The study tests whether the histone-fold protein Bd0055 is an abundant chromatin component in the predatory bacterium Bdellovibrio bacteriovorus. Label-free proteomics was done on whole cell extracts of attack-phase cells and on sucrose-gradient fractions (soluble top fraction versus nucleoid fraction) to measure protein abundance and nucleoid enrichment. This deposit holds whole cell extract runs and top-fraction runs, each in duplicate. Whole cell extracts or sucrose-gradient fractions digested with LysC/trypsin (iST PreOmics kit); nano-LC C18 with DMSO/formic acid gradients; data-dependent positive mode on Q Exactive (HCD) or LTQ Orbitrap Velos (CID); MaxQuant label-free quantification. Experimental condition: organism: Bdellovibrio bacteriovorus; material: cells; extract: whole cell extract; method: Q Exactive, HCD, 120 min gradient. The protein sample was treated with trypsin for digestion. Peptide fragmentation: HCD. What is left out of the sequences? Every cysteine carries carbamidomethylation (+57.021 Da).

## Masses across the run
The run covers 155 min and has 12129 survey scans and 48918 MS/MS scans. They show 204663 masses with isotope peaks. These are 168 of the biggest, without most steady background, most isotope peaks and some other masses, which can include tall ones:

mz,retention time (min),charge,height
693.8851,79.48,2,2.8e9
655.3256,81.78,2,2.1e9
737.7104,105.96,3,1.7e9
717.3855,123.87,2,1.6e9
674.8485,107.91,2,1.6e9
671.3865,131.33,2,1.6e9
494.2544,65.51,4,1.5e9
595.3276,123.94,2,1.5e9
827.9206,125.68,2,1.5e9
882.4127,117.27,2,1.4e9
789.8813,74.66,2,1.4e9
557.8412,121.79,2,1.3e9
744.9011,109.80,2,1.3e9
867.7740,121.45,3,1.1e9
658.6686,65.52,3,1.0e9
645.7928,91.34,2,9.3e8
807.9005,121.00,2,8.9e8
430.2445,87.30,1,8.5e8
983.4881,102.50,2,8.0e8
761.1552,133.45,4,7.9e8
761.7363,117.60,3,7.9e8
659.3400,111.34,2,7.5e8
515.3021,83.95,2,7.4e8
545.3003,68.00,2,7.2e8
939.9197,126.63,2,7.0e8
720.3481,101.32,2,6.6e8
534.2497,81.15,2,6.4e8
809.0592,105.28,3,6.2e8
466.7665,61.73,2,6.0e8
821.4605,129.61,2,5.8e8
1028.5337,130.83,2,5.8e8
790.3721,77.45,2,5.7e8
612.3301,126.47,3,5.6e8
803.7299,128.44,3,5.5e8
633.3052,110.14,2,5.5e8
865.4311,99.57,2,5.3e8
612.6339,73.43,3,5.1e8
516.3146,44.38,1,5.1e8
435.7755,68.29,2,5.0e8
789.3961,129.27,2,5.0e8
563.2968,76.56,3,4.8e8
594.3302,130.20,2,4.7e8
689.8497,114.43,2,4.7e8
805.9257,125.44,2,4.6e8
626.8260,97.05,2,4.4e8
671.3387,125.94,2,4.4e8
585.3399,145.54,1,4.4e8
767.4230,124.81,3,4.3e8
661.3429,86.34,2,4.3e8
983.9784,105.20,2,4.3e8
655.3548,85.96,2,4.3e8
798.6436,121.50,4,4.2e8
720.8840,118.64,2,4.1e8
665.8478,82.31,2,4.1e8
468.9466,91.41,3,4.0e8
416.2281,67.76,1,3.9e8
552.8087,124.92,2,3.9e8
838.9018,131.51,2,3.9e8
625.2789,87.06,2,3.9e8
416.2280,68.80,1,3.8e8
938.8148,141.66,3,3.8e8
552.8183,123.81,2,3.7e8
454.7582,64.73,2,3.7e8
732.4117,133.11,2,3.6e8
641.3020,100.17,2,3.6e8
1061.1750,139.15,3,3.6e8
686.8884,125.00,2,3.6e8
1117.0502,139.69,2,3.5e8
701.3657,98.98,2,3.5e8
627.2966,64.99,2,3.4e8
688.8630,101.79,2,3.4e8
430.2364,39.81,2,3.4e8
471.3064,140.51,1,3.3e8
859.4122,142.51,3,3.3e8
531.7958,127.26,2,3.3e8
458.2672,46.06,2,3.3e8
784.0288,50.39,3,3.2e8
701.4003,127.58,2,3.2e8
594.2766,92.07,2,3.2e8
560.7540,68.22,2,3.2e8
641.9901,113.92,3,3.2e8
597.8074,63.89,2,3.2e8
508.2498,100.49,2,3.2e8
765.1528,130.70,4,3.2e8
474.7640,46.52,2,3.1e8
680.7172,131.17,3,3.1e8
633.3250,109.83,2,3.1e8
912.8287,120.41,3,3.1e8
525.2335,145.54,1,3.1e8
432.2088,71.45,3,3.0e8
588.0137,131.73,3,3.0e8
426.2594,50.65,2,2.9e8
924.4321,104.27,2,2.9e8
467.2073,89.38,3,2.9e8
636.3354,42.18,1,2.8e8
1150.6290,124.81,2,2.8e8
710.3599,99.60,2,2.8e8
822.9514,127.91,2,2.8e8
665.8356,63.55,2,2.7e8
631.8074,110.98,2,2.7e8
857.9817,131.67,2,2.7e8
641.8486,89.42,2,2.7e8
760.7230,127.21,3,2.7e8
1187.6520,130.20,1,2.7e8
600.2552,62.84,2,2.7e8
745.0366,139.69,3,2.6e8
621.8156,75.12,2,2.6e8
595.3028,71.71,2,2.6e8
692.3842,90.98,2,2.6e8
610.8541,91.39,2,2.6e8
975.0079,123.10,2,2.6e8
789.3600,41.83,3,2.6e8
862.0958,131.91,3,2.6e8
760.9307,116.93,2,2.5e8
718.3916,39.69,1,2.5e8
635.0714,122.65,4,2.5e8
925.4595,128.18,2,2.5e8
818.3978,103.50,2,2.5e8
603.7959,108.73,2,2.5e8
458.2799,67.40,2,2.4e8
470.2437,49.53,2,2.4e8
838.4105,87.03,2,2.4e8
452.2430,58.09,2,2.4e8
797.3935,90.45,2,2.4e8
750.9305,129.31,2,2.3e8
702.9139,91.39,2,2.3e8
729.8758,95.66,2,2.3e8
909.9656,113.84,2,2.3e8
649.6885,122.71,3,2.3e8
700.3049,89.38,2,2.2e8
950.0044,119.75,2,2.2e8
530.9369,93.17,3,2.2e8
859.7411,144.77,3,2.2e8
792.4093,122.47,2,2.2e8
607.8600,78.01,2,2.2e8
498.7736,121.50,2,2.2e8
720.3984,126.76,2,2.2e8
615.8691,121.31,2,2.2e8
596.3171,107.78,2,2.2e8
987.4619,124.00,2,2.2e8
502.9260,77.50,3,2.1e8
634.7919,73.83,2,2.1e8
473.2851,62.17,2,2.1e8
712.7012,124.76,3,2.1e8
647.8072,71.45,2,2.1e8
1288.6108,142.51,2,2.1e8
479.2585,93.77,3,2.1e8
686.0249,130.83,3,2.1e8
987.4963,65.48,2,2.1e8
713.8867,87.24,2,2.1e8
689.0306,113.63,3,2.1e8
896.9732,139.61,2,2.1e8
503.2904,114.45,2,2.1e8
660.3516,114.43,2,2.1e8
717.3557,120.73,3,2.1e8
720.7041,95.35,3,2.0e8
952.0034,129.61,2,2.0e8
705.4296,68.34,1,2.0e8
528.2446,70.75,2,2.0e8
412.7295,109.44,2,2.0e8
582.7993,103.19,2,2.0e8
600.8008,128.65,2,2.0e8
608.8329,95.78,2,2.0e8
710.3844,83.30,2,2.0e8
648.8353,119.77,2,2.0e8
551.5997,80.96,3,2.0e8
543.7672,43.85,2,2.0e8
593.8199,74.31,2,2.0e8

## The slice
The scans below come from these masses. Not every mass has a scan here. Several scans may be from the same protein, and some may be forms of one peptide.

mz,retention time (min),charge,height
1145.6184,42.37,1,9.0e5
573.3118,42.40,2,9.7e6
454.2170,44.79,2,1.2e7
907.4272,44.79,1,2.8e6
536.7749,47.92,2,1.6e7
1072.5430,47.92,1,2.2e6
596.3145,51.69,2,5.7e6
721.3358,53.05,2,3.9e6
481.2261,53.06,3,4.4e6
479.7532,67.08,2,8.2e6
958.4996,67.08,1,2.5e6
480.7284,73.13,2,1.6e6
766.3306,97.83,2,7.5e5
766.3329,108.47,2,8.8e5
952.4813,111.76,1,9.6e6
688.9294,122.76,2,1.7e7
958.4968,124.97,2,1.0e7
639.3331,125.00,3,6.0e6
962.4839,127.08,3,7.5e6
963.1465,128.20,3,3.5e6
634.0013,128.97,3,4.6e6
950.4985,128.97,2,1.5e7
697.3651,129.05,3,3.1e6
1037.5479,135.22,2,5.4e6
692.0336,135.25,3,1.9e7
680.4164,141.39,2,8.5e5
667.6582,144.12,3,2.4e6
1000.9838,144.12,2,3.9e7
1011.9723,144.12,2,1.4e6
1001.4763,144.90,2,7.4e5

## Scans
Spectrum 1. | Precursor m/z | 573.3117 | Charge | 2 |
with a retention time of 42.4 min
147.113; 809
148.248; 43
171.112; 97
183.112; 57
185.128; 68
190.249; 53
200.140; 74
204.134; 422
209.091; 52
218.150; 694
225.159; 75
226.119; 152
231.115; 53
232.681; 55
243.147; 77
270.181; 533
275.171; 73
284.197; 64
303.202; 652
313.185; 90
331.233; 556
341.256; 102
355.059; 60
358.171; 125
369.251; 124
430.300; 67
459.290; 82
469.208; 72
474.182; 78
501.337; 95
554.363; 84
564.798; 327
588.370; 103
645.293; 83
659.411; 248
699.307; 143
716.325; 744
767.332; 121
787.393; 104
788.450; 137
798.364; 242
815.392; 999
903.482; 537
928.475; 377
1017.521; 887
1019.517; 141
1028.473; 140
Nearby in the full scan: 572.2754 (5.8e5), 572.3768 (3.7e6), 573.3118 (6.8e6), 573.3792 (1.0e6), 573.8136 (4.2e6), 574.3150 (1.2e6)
ID: KNDEASAVLAK - confident
Peak annotations: y1 (147.113), y2 (218.150), y3 (331.233), y4 (430.300), y5 (501.337), y6 (588.370), y7 (659.411), y8 (788.450), y9 (903.482), y10 (1017.521), b2 (243.147), b3 (358.171), b6 (645.293), b7 (716.325), b8 (815.392), b9 (928.475), y2-H2O (200.140), b2-NH3 (226.119), b4-H2O (469.208), b7-NH3 (699.307), b8-NH3 (798.364), a8 (787.393), precursor-NH3²⁺ (564.798), AV internal (171.112), LA internal (185.128), AVL internal (284.197)

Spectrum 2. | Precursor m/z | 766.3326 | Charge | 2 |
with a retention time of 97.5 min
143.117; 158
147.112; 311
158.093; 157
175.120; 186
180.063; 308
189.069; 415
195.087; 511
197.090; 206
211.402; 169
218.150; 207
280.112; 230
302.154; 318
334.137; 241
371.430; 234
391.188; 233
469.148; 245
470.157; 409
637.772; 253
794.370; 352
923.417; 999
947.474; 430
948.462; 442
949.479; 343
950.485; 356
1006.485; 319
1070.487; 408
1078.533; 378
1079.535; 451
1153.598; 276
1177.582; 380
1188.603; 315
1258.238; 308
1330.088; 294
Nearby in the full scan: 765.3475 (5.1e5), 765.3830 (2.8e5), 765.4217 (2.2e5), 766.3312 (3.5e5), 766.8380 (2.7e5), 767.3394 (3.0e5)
ID: MGLCFESM[Oxidation]NDLAK - confident
Peak annotations: y1 (147.112), y2 (218.150), y7 (794.370), y8 (923.417), y9 (1070.487), b2 (189.069), b3 (302.154), y9-CH4SO (1006.485)

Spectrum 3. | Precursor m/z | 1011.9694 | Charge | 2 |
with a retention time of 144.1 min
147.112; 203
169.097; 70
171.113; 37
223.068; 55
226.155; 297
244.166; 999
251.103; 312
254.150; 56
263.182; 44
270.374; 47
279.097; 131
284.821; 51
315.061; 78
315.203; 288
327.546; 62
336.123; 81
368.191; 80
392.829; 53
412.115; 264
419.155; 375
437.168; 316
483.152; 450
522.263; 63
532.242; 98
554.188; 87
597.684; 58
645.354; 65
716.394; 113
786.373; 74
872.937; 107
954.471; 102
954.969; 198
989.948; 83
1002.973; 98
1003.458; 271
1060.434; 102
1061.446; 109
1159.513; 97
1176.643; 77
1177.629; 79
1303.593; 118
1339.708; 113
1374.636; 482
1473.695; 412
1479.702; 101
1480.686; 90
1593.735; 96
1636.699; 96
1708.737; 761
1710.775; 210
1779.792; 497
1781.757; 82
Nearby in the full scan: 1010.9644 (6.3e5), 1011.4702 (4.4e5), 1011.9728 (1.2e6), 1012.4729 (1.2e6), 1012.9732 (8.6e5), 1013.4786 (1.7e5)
ID: DYGTIVANFESFINDAPK, carrying a sodium ion in place of a proton (+21.982 Da) at an undetermined site - probable
Peak annotations: y1 (147.112), y2 (244.166), y3 (315.203), y11 (1303.593), y12 (1374.636), y13 (1473.695), y16²⁺ (872.937), y17²⁺ (954.471), b2 (279.097), b3 (336.123), b4 (437.168), b13 (1479.702), b14 (1593.735), b15 (1708.737), b16 (1779.792), y2-H2O (226.155), b4-H2O (419.155), b5-H2O (532.242), a2 (251.103), precursor-H2O²⁺ (1002.973), precursor-NH3²⁺ (1003.458), AP internal (169.097), VA internal (171.113), y17²⁺+i (954.969)

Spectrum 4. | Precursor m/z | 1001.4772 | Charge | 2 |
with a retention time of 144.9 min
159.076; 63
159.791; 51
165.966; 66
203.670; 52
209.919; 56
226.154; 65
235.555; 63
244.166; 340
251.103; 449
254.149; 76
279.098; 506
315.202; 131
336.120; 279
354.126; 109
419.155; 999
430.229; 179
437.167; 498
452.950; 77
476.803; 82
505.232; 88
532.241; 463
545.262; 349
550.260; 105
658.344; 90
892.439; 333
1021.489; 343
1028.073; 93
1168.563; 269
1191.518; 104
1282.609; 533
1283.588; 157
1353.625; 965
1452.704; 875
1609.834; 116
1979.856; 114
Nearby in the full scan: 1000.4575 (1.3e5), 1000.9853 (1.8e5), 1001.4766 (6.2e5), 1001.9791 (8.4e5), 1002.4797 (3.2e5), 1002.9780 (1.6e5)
Relative to scan 3, this peptide measures about 20.98 Da lighter. Shared peaks include that scan's b2, b3, b4, y2 and y3. Moved by the same mass: scan 3's y11 to 1282.609, y12 to 1353.625, y13 to 1452.704.
ID: DYGTIVANFESFIN[Deamidated]DAPK - confident
Peak annotations: y2 (244.166), y3 (315.202), y4 (430.229), y5 (545.262), y6 (658.344), y8 (892.439), y9 (1021.489), y10 (1168.563), y11 (1282.609), y12 (1353.625), y13 (1452.704), b2 (279.098), b3 (336.120), b4 (437.167), b5 (550.260), y2-H2O (226.154), b4-H2O (419.155), b5-H2O (532.241), a2 (251.103), GT internal (159.076)

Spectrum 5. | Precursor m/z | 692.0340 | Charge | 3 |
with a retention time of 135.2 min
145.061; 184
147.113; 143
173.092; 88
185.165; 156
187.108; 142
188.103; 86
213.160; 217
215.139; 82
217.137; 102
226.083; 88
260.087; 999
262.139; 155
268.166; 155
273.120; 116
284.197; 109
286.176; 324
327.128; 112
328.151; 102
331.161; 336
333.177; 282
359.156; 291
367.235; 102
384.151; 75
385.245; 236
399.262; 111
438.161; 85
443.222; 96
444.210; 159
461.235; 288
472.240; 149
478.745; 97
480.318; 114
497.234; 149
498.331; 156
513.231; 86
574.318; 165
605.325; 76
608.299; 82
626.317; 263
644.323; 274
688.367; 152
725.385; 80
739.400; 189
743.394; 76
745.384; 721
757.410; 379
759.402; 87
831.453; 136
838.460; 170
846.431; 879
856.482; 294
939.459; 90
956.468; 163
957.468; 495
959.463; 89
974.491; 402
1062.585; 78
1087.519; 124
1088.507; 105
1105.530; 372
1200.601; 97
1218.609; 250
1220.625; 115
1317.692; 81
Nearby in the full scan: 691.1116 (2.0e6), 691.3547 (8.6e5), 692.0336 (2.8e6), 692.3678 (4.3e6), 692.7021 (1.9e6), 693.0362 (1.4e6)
ID: SGDVLTALVLMQTGNIQADK - confident
Peak annotations: y1 (147.113), y2 (262.139), y3 (333.177), y4 (461.235), y5 (574.318), y6 (688.367), y7 (745.384), y8 (846.431), y9 (974.491), y10 (1105.530), y11 (1218.609), y12 (1317.692), b2 (145.061), b3 (260.087), b4 (359.156), b5 (472.240), b7 (644.323), b8 (757.410), b9 (856.482), y4-H2O (443.222), y4-NH3 (444.210), y9-NH3 (957.468), y9-H2O²⁺ (478.745), y10-H2O (1087.519), y10-NH3 (1088.507), y11-H2O (1200.601), b7-H2O (626.317), b8-H2O (739.400), b9-H2O (838.460), a4 (331.161), TA internal (173.092), VL-CO internal (185.165), VL internal (213.160), LT internal (215.139), LTA-H2O internal (268.166), TGN internal (273.120), ALV internal (284.197), LTA internal (286.176), VLTA internal (385.245), LTAL internal (399.262)

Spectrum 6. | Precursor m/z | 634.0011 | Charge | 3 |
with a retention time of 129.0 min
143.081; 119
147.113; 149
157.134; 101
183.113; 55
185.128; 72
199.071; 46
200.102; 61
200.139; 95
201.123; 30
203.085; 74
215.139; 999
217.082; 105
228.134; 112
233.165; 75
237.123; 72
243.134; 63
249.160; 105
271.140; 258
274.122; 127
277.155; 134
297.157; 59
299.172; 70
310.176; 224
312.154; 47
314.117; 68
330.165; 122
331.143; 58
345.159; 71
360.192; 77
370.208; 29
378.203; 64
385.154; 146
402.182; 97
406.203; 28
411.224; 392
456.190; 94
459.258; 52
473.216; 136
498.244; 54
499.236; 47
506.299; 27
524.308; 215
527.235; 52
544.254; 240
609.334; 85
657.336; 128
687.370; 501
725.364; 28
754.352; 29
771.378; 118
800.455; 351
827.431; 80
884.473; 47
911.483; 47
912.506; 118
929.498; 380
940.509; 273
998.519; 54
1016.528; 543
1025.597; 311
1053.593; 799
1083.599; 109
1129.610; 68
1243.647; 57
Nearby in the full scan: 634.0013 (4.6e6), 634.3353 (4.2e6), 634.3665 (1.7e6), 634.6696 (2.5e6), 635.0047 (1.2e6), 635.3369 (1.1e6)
ID: AAQMAALNLSEIYLTYK - confident
Peak annotations: y1 (147.113), y2 (310.176), y3 (411.224), y4 (524.308), y5 (687.370), y6 (800.455), y7 (929.498), y8 (1016.528), y9 (1129.610), y10 (1243.647), b2 (143.081), b3 (271.140), b4 (402.182), b5 (473.216), b6 (544.254), b7 (657.336), b8 (771.378), b9 (884.473), y4-H2O (506.299), y7-H2O (911.483), y8-H2O (998.519), b4-NH3 (385.154), b5-NH3 (456.190), b8-NH3 (754.352), AL-CO internal (157.134), LS-H2O internal (183.113), AL internal (185.128), SE-H2O internal (199.071), AQ internal (200.102), LN-CO internal (200.139), LS internal (201.123), MA internal (203.085), LT internal (215.139), SE internal (217.082), LN internal (228.134), EI internal (243.134), IY-CO internal (249.160), MAA internal (274.122), IY internal (277.155), ALN internal (299.172), LSE-H2O internal (312.154), LSE internal (330.165), AQM internal (331.143), YLT-H2O internal (360.192), AALN internal (370.208), YLT internal (378.203)

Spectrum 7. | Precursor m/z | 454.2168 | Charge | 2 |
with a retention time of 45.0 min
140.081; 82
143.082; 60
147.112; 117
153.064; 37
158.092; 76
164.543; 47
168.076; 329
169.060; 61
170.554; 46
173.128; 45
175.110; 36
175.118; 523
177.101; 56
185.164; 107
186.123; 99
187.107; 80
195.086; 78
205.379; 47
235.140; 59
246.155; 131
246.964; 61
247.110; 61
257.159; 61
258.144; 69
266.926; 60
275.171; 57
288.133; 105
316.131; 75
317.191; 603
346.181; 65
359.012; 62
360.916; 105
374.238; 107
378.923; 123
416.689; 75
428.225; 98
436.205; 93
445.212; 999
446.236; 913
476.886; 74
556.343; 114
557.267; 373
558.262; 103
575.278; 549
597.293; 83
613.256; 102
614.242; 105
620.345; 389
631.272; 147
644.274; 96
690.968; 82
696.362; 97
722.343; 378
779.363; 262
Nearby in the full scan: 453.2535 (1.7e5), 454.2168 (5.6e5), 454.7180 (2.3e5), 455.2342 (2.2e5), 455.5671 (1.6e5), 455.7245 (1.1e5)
ID: QGFEEAAR - confident
Peak annotations: y1 (175.118), y2 (246.155), y3 (317.191), y4 (446.236), y5 (575.278), y6 (722.343), y7 (779.363), y4-H2O (428.225), y5-H2O (557.267), b2-H2O (168.076), b2-NH3 (169.060), b3-NH3 (316.131), b6-H2O (644.274), a2 (158.092), precursor-H2O²⁺ (445.212), AA internal (143.082)

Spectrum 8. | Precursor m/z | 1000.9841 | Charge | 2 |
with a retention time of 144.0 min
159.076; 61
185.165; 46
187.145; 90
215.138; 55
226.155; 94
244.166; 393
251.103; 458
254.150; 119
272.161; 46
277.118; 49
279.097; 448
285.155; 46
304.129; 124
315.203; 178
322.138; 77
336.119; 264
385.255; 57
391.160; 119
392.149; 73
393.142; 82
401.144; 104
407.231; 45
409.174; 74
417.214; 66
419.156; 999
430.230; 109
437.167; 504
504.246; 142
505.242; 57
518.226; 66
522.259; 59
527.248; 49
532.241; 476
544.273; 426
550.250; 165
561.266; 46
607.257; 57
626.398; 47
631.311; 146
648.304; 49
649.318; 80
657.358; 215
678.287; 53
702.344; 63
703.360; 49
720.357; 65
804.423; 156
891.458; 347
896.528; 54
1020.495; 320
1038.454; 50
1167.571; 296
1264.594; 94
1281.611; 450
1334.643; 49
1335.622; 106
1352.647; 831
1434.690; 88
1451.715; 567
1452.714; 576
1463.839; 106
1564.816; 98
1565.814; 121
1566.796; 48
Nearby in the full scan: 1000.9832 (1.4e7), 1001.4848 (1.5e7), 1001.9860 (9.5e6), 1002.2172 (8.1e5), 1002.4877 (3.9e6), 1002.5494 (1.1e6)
Relative to scan 4, this peptide measures about 0.99 Da lighter. Shared peaks include scan 4's b2, b3, b4, b5, y2, y3 and y4. Shifted by that mass: that scan's y5 to 544.273, y6 to 657.358, y8 to 891.458, y9 to 1020.495, y10 to 1167.571.
ID: DYGTIVANFESFINDAPK - confident
Peak annotations: y2 (244.166), y3 (315.203), y4 (430.230), y5 (544.273), y6 (657.358), y7 (804.423), y8 (891.458), y9 (1020.495), y10 (1167.571), y11 (1281.611), y12 (1352.647), y13 (1451.715), b2 (279.097), b3 (336.119), b4 (437.167), b5 (550.250), b6 (649.318), b7 (720.357), y2-H2O (226.155), y5-NH3 (527.248), y11-NH3 (1264.594), y12-H2O (1334.643), y12-NH3 (1335.622), y13-NH3 (1434.690), b4-H2O (419.156), b5-H2O (532.241), b6-H2O (631.311), b7-H2O (702.344), a2 (251.103), a4 (409.174), a5 (522.259), GT internal (159.076), TI-CO internal (187.145), TI internal (215.138), GTI-H2O internal (254.150), GTI internal (272.161), FE internal (277.118), VAN internal (285.155), YGT-H2O internal (304.129), YGT internal (322.138), NFE internal (391.160), y13+i (1452.714)

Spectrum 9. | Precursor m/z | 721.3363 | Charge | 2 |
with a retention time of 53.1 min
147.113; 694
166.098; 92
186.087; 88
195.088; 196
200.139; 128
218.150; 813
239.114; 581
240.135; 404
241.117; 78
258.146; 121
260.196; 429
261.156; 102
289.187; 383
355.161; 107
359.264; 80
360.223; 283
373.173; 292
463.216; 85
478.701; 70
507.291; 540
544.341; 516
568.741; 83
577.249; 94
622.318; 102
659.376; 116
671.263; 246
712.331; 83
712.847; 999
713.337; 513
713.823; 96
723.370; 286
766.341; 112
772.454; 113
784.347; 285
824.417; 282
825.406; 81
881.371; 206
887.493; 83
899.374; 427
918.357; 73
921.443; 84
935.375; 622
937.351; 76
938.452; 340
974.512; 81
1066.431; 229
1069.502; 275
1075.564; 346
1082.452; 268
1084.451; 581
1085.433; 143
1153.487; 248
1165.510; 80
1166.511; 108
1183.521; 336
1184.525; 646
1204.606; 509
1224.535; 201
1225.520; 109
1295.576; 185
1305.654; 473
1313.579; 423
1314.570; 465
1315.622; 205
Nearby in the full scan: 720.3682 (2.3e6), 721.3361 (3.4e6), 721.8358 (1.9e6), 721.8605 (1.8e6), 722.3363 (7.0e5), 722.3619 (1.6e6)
ID: KEDMNTTDFAAAK - confident
Peak annotations: y1 (147.113), y2 (218.150), y3 (289.187), y4 (360.223), y5 (507.291), y6 (622.318), y7 (723.370), y8 (824.417), y9 (938.452), y10 (1069.502), y11 (1184.525), y12 (1313.579), b2 (258.146), b3 (373.173), b8 (935.375), b9 (1082.452), b10 (1153.487), b10²⁺ (577.249), b11 (1224.535), b12 (1295.576), y2-H2O (200.139), y9-NH3 (921.443), y11-H2O (1166.511), b2-H2O (240.135), b2-NH3 (241.117), b3-H2O (355.161), b8-NH3 (918.357), b10-NH3²⁺ (568.741), precursor-H2O²⁺ (712.331)

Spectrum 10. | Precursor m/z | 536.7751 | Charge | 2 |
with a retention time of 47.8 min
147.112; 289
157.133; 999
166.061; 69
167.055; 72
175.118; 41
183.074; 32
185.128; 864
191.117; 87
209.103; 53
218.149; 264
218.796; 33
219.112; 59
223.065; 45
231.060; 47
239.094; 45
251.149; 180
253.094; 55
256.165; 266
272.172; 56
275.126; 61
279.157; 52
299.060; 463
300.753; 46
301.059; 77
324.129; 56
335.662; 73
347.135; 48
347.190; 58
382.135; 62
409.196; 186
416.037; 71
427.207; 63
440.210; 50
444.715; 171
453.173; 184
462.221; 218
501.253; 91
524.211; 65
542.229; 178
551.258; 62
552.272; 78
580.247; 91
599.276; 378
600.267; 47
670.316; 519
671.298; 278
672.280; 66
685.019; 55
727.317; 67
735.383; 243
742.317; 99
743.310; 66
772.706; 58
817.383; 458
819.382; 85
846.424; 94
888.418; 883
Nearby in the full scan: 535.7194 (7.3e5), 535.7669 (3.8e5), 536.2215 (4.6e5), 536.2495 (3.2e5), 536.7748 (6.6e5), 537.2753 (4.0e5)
ID: ALAFAHDEAK - confident
Peak annotations: y1 (147.112), y2 (218.149), y3 (347.190), y4 (462.221), y5 (599.276), y6 (670.316), y6²⁺ (335.662), y7 (817.383), y7²⁺ (409.196), y8 (888.418), y8²⁺ (444.715), y9²⁺ (501.253), b2 (185.128), b3 (256.165), a2 (157.133), AF-CO internal (191.117), AH internal (209.103), AF internal (219.112), HD internal (253.094), AHD internal (324.129), HDE internal (382.135), AFAH internal (427.207), AHDE internal (453.173)

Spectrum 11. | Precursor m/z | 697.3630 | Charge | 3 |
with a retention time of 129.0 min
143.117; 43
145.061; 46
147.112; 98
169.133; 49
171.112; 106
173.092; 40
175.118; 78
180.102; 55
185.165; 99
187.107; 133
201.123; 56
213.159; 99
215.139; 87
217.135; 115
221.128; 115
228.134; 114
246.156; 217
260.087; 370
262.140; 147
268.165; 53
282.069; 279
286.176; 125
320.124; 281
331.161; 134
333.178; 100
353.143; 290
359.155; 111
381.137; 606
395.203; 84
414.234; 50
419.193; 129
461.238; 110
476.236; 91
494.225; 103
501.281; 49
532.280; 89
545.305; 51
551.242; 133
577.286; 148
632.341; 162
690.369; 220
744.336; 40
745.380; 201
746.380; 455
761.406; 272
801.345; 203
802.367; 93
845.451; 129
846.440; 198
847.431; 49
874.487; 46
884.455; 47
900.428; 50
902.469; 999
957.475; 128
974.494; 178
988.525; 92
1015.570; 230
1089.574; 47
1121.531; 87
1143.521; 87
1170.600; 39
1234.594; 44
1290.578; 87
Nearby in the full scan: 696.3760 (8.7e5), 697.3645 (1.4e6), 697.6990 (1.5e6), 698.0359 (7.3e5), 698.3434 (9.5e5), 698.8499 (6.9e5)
Against scan 5, the neutral mass is about 15.99 Da heavier. Recurring here: that scan's b4, y1, y2, y3, y4, y7, y8 and y9. Shifted by that mass: scan 5's y10 to 1121.531, y11 to 1234.594.
ID: SGDVLTALVLM[Oxidation]QTGNIQADK - confident
Peak annotations: y1 (147.112), y2 (262.140), y3 (333.178), y4 (461.238), y7 (745.380), y8 (846.440), y9 (974.494), y10 (1121.531), y11 (1234.594), b2 (145.061), b3 (260.087), b4 (359.155), y9-NH3 (957.475), a4 (331.161)
Apparently also in the isolation window: DGFVLVQGNATNLALTDVDK, 3+, precursor 697.36. Ions: b3 (320.124), b4 (419.193), y4 (476.236), b5 (532.280), y5 (577.286), y6 (690.369), y7 (761.406), y8 (874.487), y9 (988.525), y10 (1089.574)

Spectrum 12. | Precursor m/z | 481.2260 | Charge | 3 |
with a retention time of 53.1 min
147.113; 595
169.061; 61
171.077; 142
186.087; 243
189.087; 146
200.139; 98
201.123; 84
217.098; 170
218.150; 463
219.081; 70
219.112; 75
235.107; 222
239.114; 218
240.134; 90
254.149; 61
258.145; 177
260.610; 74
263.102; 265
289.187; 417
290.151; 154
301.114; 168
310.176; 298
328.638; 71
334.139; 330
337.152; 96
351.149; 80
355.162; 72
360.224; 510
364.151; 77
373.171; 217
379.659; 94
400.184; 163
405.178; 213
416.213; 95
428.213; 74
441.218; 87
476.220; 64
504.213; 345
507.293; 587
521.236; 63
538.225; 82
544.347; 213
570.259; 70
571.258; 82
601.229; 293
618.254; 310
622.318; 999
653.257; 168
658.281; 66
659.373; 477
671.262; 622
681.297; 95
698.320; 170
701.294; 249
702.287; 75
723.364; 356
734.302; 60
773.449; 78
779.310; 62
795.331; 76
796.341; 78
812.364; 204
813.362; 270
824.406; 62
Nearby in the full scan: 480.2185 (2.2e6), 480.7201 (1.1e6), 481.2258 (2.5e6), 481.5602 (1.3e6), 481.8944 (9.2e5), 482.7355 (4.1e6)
Same neutral mass as scan 9, at another charge and at about the same time. Shared peaks include that scan's y1, y2, y3, y4, y5, y6, y7 and y8.
ID: KEDMNTTDFAAAK - confident
Peak annotations: y1 (147.113), y2 (218.150), y3 (289.187), y4 (360.224), y5 (507.293), y5²⁺ (254.149), y6 (622.318), y7 (723.364), y8 (824.406), b2 (258.145), b3 (373.171), b4 (504.213), b5 (618.254), y2-H2O (200.139), y2-NH3 (201.123), b2-H2O (240.134), b3-H2O (355.162), b5-NH3 (601.229), b5-NH3²⁺ (301.114), b6-H2O (701.294), b6-H2O²⁺ (351.149), a4 (476.220), FA internal (219.112), DF-CO internal (235.107), DF internal (263.102), FAA internal (290.151), DFA internal (334.139), TDF internal (364.151), DFAA internal (405.178)
Apparently also in the isolation window: FNQEMYK, 2+, precursor 480.22. Ions: y2 (310.176), y3 (441.218), y4 (570.259), y5 (698.320), y6 (812.364)

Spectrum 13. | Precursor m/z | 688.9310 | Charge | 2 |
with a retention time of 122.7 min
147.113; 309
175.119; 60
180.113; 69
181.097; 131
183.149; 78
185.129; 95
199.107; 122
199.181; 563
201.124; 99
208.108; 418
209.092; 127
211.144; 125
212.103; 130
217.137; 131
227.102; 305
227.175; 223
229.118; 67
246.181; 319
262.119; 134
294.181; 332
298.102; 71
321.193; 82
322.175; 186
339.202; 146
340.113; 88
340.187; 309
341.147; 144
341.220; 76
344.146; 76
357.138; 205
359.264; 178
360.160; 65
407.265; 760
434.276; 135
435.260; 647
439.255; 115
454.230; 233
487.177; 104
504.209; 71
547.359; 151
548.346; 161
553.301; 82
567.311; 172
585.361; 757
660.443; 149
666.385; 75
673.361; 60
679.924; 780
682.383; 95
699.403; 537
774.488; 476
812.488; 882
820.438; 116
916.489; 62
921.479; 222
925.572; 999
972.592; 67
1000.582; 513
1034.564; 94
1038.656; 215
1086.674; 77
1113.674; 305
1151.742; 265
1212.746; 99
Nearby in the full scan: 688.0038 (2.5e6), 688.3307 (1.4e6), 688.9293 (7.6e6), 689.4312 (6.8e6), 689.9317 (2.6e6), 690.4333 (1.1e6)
ID: QPLILINPEIVK - confident
Peak annotations: y1 (147.113), y2 (246.181), y3 (359.264), y5 (585.361), y6 (699.403), y7 (812.488), y8 (925.572), y9 (1038.656), y10 (1151.742), b3 (339.202), y6-NH3 (682.383), b2-H2O (208.108), b2-NH3 (209.092), b3-H2O (321.193), b3-NH3 (322.175), b4-H2O (434.276), b4-NH3 (435.260), b5-H2O (547.359), b5-NH3 (548.346), b6-H2O (660.443), b7-H2O (774.488), b9-H2O (1000.582), b10-H2O (1113.674), b11-H2O (1212.746), precursor-H2O²⁺ (679.924), PL-CO internal (183.149), PE-CO internal (199.107), LI-CO internal (199.181), PL internal (211.144), NP internal (212.103), PE internal (227.102), LI internal (227.175), PEI internal (340.187), NPE internal (341.147), LIN internal (341.220), PEIV internal (439.255), INPE internal (454.230)

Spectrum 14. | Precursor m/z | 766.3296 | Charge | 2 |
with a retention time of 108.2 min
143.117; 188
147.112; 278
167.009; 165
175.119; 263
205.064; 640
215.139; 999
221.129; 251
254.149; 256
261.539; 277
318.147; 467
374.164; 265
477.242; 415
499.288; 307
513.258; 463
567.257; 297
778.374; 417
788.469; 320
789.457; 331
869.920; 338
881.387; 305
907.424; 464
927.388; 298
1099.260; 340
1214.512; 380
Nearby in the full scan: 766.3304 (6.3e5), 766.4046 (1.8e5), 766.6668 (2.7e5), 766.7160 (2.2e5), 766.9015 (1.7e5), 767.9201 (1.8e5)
ID: M[Oxidation]GLCFESMNDLAK - probable
Peak annotations: y1 (147.112), y7 (778.374), y8 (907.424), y10 (1214.512), b2 (205.064), b3 (318.147), b3-CH4SO (254.149)

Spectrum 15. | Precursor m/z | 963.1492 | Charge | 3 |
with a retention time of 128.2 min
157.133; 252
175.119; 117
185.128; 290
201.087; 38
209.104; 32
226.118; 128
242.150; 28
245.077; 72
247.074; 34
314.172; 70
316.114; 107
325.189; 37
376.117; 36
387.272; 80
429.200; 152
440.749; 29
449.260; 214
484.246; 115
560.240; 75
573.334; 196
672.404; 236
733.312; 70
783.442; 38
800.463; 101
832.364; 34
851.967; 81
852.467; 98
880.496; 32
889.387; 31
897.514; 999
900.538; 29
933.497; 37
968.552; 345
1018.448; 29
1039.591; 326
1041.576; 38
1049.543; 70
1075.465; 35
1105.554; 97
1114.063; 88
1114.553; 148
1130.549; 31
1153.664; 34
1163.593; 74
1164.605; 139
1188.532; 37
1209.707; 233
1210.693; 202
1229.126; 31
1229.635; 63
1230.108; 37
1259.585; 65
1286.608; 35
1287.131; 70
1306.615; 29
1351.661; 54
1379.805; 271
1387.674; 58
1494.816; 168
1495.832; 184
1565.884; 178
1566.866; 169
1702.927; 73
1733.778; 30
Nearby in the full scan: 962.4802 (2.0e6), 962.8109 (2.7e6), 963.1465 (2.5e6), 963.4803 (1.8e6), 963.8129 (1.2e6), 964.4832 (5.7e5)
ID: LAEDMVETMYHAN[Deamidated]GIGLAAPQVGELVR picked at isotope +2 - probable
Peak annotations: y1 (175.119), y3 (387.272), y5 (573.334), y6 (672.404), y7 (800.463), y8 (897.514), y8²⁺ (449.260), y9 (968.552), y10 (1039.591), y12 (1209.707), y14 (1379.805), y15 (1494.816), y16 (1565.884), y16²⁺ (783.442), y17 (1702.927), y17²⁺ (851.967), y18²⁺ (933.497), y20²⁺ (1049.543), y21²⁺ (1114.063), y22²⁺ (1163.593), y23²⁺ (1229.126), b2 (185.128), b3 (314.172), b4 (429.200), b5 (560.240), b8 (889.387), b25²⁺ (1306.615), y8-NH3 (880.496), y8-NH3²⁺ (440.749), y21-NH3²⁺ (1105.554), a2 (157.133), AE internal (201.087), HA internal (209.104), PQ internal (226.118), GLA internal (242.150), ED internal (245.077), DM internal (247.074), AED internal (316.114), PQV internal (325.189), EDM internal (376.117), y17²⁺+i (852.467), y23²⁺+i (1229.635), y15+i (1495.832)

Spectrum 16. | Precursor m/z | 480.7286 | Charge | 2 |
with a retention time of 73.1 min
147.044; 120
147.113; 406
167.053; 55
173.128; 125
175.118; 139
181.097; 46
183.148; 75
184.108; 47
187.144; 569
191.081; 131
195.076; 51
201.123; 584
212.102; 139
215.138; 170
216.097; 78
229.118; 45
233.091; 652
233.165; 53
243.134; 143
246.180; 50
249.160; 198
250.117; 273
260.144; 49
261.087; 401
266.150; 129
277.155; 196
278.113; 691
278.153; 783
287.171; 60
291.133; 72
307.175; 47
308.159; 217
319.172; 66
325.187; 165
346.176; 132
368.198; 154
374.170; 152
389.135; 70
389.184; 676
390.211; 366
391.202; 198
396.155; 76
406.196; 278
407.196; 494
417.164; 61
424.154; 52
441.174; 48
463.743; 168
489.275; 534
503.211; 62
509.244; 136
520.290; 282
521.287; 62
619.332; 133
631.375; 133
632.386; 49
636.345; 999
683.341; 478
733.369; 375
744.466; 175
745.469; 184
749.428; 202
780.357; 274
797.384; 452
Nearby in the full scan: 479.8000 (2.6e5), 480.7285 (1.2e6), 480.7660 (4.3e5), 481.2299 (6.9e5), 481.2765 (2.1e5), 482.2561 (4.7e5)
ID: YNYIEMK - confident
Peak annotations: y1 (147.113), y2 (278.153), y3 (407.196), y5 (683.341), y6 (797.384), b2 (278.113), b3 (441.174), y2-H2O (260.144), y3-H2O (389.184), y6-NH3 (780.357), b2-NH3 (261.087), b3-NH3 (424.154), a2 (250.117), YIE internal (406.196)
Apparently also in the isolation window: NPLFVASGR, 2+, precursor 480.77. Ions: y1 (175.118), b2 (212.102), y3 (319.172), b3 (325.187), y4 (390.211), y5 (489.275), y6 (636.345), y7 (749.428)

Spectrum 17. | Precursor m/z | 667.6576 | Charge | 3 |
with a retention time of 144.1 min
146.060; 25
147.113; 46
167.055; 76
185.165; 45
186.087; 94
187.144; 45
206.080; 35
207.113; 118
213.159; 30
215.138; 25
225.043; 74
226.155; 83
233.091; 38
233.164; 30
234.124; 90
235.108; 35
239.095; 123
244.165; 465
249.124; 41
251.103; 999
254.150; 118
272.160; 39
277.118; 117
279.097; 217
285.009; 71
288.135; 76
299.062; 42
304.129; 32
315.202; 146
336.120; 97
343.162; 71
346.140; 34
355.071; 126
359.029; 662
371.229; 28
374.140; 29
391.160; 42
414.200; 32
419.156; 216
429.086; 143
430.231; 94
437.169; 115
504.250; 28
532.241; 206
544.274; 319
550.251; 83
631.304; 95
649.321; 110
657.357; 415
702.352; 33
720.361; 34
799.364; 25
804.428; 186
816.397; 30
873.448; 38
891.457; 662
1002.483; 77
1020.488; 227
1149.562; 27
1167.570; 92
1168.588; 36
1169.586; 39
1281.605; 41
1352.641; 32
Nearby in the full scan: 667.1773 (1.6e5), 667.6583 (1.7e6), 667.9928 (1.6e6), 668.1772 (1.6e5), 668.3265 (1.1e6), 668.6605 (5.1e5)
The same neutral mass as scan 8, at another charge and at about the same time. Recurring here: scan 8's y5, y6, y7, y8, y9, y10, y11 and y12.
ID: DYGTIVANFESFINDAPK - confident
Peak annotations: y1 (147.113), y2 (244.165), y3 (315.202), y4 (430.231), y5 (544.274), y6 (657.357), y7 (804.428), y8 (891.457), y9 (1020.488), y10 (1167.570), y11 (1281.605), y12 (1352.641), b2 (279.097), b3 (336.120), b4 (437.169), b5 (550.251), b6 (649.321), b7 (720.361), y2-H2O (226.155), y8-H2O (873.448), y9-H2O (1002.483), y10-H2O (1149.562), b4-H2O (419.156), b5-H2O (532.241), b6-H2O (631.304), b7-H2O (702.352), b8-H2O (816.397), a2 (251.103), IV-CO internal (185.165), AN internal (186.087), TI-CO internal (187.144), SF-CO internal (207.113), IV internal (213.159), TI internal (215.138), SF internal (235.108), FE-CO internal (249.124), GTI-H2O internal (254.150), GTI internal (272.160), FE internal (277.118), IND internal (343.162), GTIV internal (371.229), NFE internal (391.160), INDA internal (414.200)

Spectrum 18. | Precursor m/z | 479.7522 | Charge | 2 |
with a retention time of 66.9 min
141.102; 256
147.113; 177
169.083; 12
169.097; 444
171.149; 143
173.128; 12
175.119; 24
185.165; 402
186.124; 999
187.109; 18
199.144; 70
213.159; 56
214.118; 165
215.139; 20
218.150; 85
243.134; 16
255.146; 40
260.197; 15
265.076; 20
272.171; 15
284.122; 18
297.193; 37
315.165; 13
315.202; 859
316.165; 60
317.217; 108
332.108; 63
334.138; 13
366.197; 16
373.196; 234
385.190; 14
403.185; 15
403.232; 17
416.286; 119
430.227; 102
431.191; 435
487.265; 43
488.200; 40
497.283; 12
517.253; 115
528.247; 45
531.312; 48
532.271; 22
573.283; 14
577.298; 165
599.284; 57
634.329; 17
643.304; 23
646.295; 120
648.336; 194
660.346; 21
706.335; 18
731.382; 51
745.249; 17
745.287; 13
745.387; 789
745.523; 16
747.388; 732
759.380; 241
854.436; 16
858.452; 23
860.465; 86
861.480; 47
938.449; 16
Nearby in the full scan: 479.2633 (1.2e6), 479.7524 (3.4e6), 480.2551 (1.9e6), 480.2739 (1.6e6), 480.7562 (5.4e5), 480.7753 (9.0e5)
ID: NVPAFDPAK - confident
Peak annotations: y1 (147.113), y2 (218.150), y3 (315.202), y4 (430.227), y5 (577.298), y6 (648.336), y7 (745.387), y7²⁺ (373.196), b2 (214.118), y3-H2O (297.193), a2 (186.124), PA-CO internal (141.102), PA internal (169.097), DPA internal (284.122), PAF internal (316.165), AFD internal (334.138), PAFD internal (431.191), PAFDP internal (528.247), PAFDPA internal (599.284)
Apparently also in the isolation window: VISEDVGLK, 2+, precursor 480.27. Ions: b2 (213.159), y2 (260.197), y3 (317.217), y4 (416.286), y5 (531.312), y7 (747.388)

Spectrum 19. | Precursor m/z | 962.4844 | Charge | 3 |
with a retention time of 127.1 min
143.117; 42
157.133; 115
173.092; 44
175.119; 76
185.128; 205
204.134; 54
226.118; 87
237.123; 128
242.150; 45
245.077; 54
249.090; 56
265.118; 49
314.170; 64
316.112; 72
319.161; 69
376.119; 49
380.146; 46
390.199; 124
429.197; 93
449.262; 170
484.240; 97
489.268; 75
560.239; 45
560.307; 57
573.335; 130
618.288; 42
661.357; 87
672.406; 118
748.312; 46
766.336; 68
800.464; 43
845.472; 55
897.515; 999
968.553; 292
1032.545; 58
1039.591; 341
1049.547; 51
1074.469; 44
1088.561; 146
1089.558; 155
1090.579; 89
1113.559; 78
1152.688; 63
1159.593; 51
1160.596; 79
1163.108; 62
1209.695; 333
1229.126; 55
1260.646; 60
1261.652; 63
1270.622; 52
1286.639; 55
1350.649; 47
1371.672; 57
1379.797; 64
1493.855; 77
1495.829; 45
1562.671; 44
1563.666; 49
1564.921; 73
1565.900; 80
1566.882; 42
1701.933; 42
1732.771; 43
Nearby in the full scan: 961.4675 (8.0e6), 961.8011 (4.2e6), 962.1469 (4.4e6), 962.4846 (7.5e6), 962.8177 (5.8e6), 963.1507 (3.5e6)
ID: LAEDMVETMYHANGIGLAAPQVGELVR picked at isotope +1 - confident
Peak annotations: y1 (175.119), y5 (573.335), y6 (672.406), y7 (800.464), y8 (897.515), y8²⁺ (449.262), y9 (968.553), y10 (1039.591), y11 (1152.688), y12 (1209.695), y14 (1379.797), y15 (1493.855), y17 (1701.933), y21²⁺ (1113.559), y22²⁺ (1163.108), y25²⁺ (1350.649), b2 (185.128), b3 (314.170), b4 (429.197), b5 (560.239), b14 (1562.671), b16 (1732.771), a2 (157.133), PQ internal (226.118), GLA internal (242.150), ED internal (245.077), AED internal (316.112), EDM internal (376.119), b14+i (1563.666)

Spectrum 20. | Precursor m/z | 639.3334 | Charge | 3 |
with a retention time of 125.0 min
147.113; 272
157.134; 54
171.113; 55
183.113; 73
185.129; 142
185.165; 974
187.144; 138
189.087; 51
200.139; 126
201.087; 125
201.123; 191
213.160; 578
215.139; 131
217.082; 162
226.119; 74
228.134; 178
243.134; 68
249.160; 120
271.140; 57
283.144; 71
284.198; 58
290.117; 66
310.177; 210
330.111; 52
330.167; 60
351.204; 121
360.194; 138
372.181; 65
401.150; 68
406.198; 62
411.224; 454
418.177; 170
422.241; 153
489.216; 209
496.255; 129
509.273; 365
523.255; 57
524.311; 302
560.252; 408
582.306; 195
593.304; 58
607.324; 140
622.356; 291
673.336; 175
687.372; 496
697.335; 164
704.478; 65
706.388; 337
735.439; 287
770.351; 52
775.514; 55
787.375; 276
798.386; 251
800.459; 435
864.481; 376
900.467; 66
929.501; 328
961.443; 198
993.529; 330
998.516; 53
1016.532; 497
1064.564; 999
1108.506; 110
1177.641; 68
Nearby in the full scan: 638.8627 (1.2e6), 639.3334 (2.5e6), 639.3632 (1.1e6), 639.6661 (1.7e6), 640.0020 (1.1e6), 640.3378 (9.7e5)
Against scan 6, the neutral mass is about 16.00 Da heavier. Shared peaks include scan 6's y1, y2, y3, y4, y5, y6, y7 and y8. Shifted by that mass: scan 6's b4 to 418.177, b5 to 489.216, b6 to 560.252, b7 to 673.336, b8 to 787.375.
ID: AAQM[Oxidation]AALNLSEIYLTYK - confident
Peak annotations: y1 (147.113), y2 (310.177), y3 (411.224), y4 (524.311), y5 (687.372), y6 (800.459), y7 (929.501), y8 (1016.532), b3 (271.140), b4 (418.177), b5 (489.216), b6 (560.252), b7 (673.336), b8 (787.375), b9 (900.467), y8-H2O (998.516), b4-NH3 (401.150), b6-CH4SO (496.255), b8-NH3 (770.351), M[Oxidation]AA internal (290.117), LSE internal (330.167), EIY internal (406.198)
Apparently also in the isolation window: VLAEELLSAGFK, 2+, precursor 638.86. Ions: b2 (213.160), b3 (284.198), y3 (351.204), y4 (422.241), y5 (509.273), y6 (622.356), y7 (735.439), y8 (864.481), y9 (993.529), y10 (1064.564)

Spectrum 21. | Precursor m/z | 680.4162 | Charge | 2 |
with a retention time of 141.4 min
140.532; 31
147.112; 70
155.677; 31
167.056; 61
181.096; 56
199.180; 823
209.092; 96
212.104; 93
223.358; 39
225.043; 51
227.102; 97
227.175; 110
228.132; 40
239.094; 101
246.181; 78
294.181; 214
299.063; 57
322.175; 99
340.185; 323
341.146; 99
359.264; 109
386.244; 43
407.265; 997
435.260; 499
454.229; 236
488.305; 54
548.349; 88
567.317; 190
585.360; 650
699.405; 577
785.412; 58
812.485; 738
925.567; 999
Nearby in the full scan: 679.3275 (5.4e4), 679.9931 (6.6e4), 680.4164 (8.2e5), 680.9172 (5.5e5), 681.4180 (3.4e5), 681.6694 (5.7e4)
Against scan 13, this peptide measures about 17.03 Da lighter. The peaks in common include that scan's y1, y2, y3, y5, y6, y7 and y8. Shifted by that mass: that scan's b3 to 322.175.
ID: [Gln->pyro-Glu]-QPLILINPEIVK - confident
Peak annotations: y1 (147.112), y2 (246.181), y3 (359.264), y4 (488.305), y5 (585.360), y6 (699.405), y7 (812.485), y8 (925.567), b2 (209.092), b3 (322.175), b4 (435.260), b5 (548.349), a2 (181.096), a3 (294.181), a4 (407.265), LI-CO internal (199.180), NP internal (212.104), PE internal (227.102), LI internal (227.175), IN internal (228.132), PEI internal (340.185), NPE internal (341.146), INPE internal (454.229)

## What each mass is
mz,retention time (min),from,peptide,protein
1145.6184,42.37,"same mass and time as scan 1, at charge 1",KNDEASAVLAK,Uncharacterized protein (Q6MLI0)
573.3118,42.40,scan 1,KNDEASAVLAK,Uncharacterized protein (Q6MLI0)
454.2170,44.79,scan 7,QGFEEAAR,Uncharacterized protein (Q6MLI0)
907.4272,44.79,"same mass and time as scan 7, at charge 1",QGFEEAAR,Uncharacterized protein (Q6MLI0)
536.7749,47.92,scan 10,ALAFAHDEAK,Uncharacterized protein (Q6MLI0)
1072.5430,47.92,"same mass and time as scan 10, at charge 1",ALAFAHDEAK,Uncharacterized protein (Q6MLI0)
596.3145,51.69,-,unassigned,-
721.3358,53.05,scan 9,KEDMNTTDFAAAK,Uncharacterized protein (Q6MLI0)
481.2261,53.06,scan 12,KEDMNTTDFAAAK,Uncharacterized protein (Q6MLI0)
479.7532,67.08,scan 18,NVPAFDPAK,Uncharacterized protein (Q6MLI0)
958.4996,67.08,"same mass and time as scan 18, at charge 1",NVPAFDPAK,Uncharacterized protein (Q6MLI0)
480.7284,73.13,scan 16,YNYIEMK,def
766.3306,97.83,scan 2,MGLCFESM[Oxidation]NDLAK,Uncharacterized protein (Q6MLI0)
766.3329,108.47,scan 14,M[Oxidation]GLCFESMNDLAK,Uncharacterized protein (Q6MLI0)
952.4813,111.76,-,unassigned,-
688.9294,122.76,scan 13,QPLILINPEIVK,def
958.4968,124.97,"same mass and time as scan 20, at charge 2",AAQM[Oxidation]AALNLSEIYLTYK,Uncharacterized protein (Q6MLI0)
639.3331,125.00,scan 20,AAQM[Oxidation]AALNLSEIYLTYK,Uncharacterized protein (Q6MLI0)
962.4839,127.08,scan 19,LAEDMVETMYHANGIGLAAPQVGELVR picked at isotope +1,def
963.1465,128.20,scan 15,LAEDMVETMYHAN[Deamidated]GIGLAAPQVGELVR picked at isotope +2,def
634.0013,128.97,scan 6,AAQMAALNLSEIYLTYK,Uncharacterized protein (Q6MLI0)
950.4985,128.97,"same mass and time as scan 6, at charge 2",AAQMAALNLSEIYLTYK,Uncharacterized protein (Q6MLI0)
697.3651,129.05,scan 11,SGDVLTALVLM[Oxidation]QTGNIQADK,Uncharacterized protein (Q6MLI0)
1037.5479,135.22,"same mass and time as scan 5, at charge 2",SGDVLTALVLMQTGNIQADK,Uncharacterized protein (Q6MLI0)
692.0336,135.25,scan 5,SGDVLTALVLMQTGNIQADK,Uncharacterized protein (Q6MLI0)
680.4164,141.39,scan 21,[Gln->pyro-Glu]-QPLILINPEIVK,def
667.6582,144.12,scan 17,DYGTIVANFESFINDAPK,Uncharacterized protein (Q6MLI0)
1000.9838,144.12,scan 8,DYGTIVANFESFINDAPK,Uncharacterized protein (Q6MLI0)
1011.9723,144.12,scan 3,DYGTIVANFESFINDAPK + a sodium ion in place of a proton (+21.982 Da) (site open),Uncharacterized protein (Q6MLI0)
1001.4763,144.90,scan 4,DYGTIVANFESFIN[Deamidated]DAPK,Uncharacterized protein (Q6MLI0)

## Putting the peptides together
- Scans 1, 2, 3, 4, 5, 6, 7, 8, 9, 10, 11, 12, 14, 17, 18 and 20: 9 peptides of Uncharacterized protein (Bd2030, Q6MLI0). These scans cover residues 78-85, 98-106, 115-132, 135-162, 169-188, 206-215, 218-230 and 241-253 of its 268 residues.
- Scans 13, 15, 16, 19 and 21: 3 peptides of Peptide deformylase (def, Q6MJL6). These scans cover residues 30-56, 86-97 and 121-127 of its 201 residues.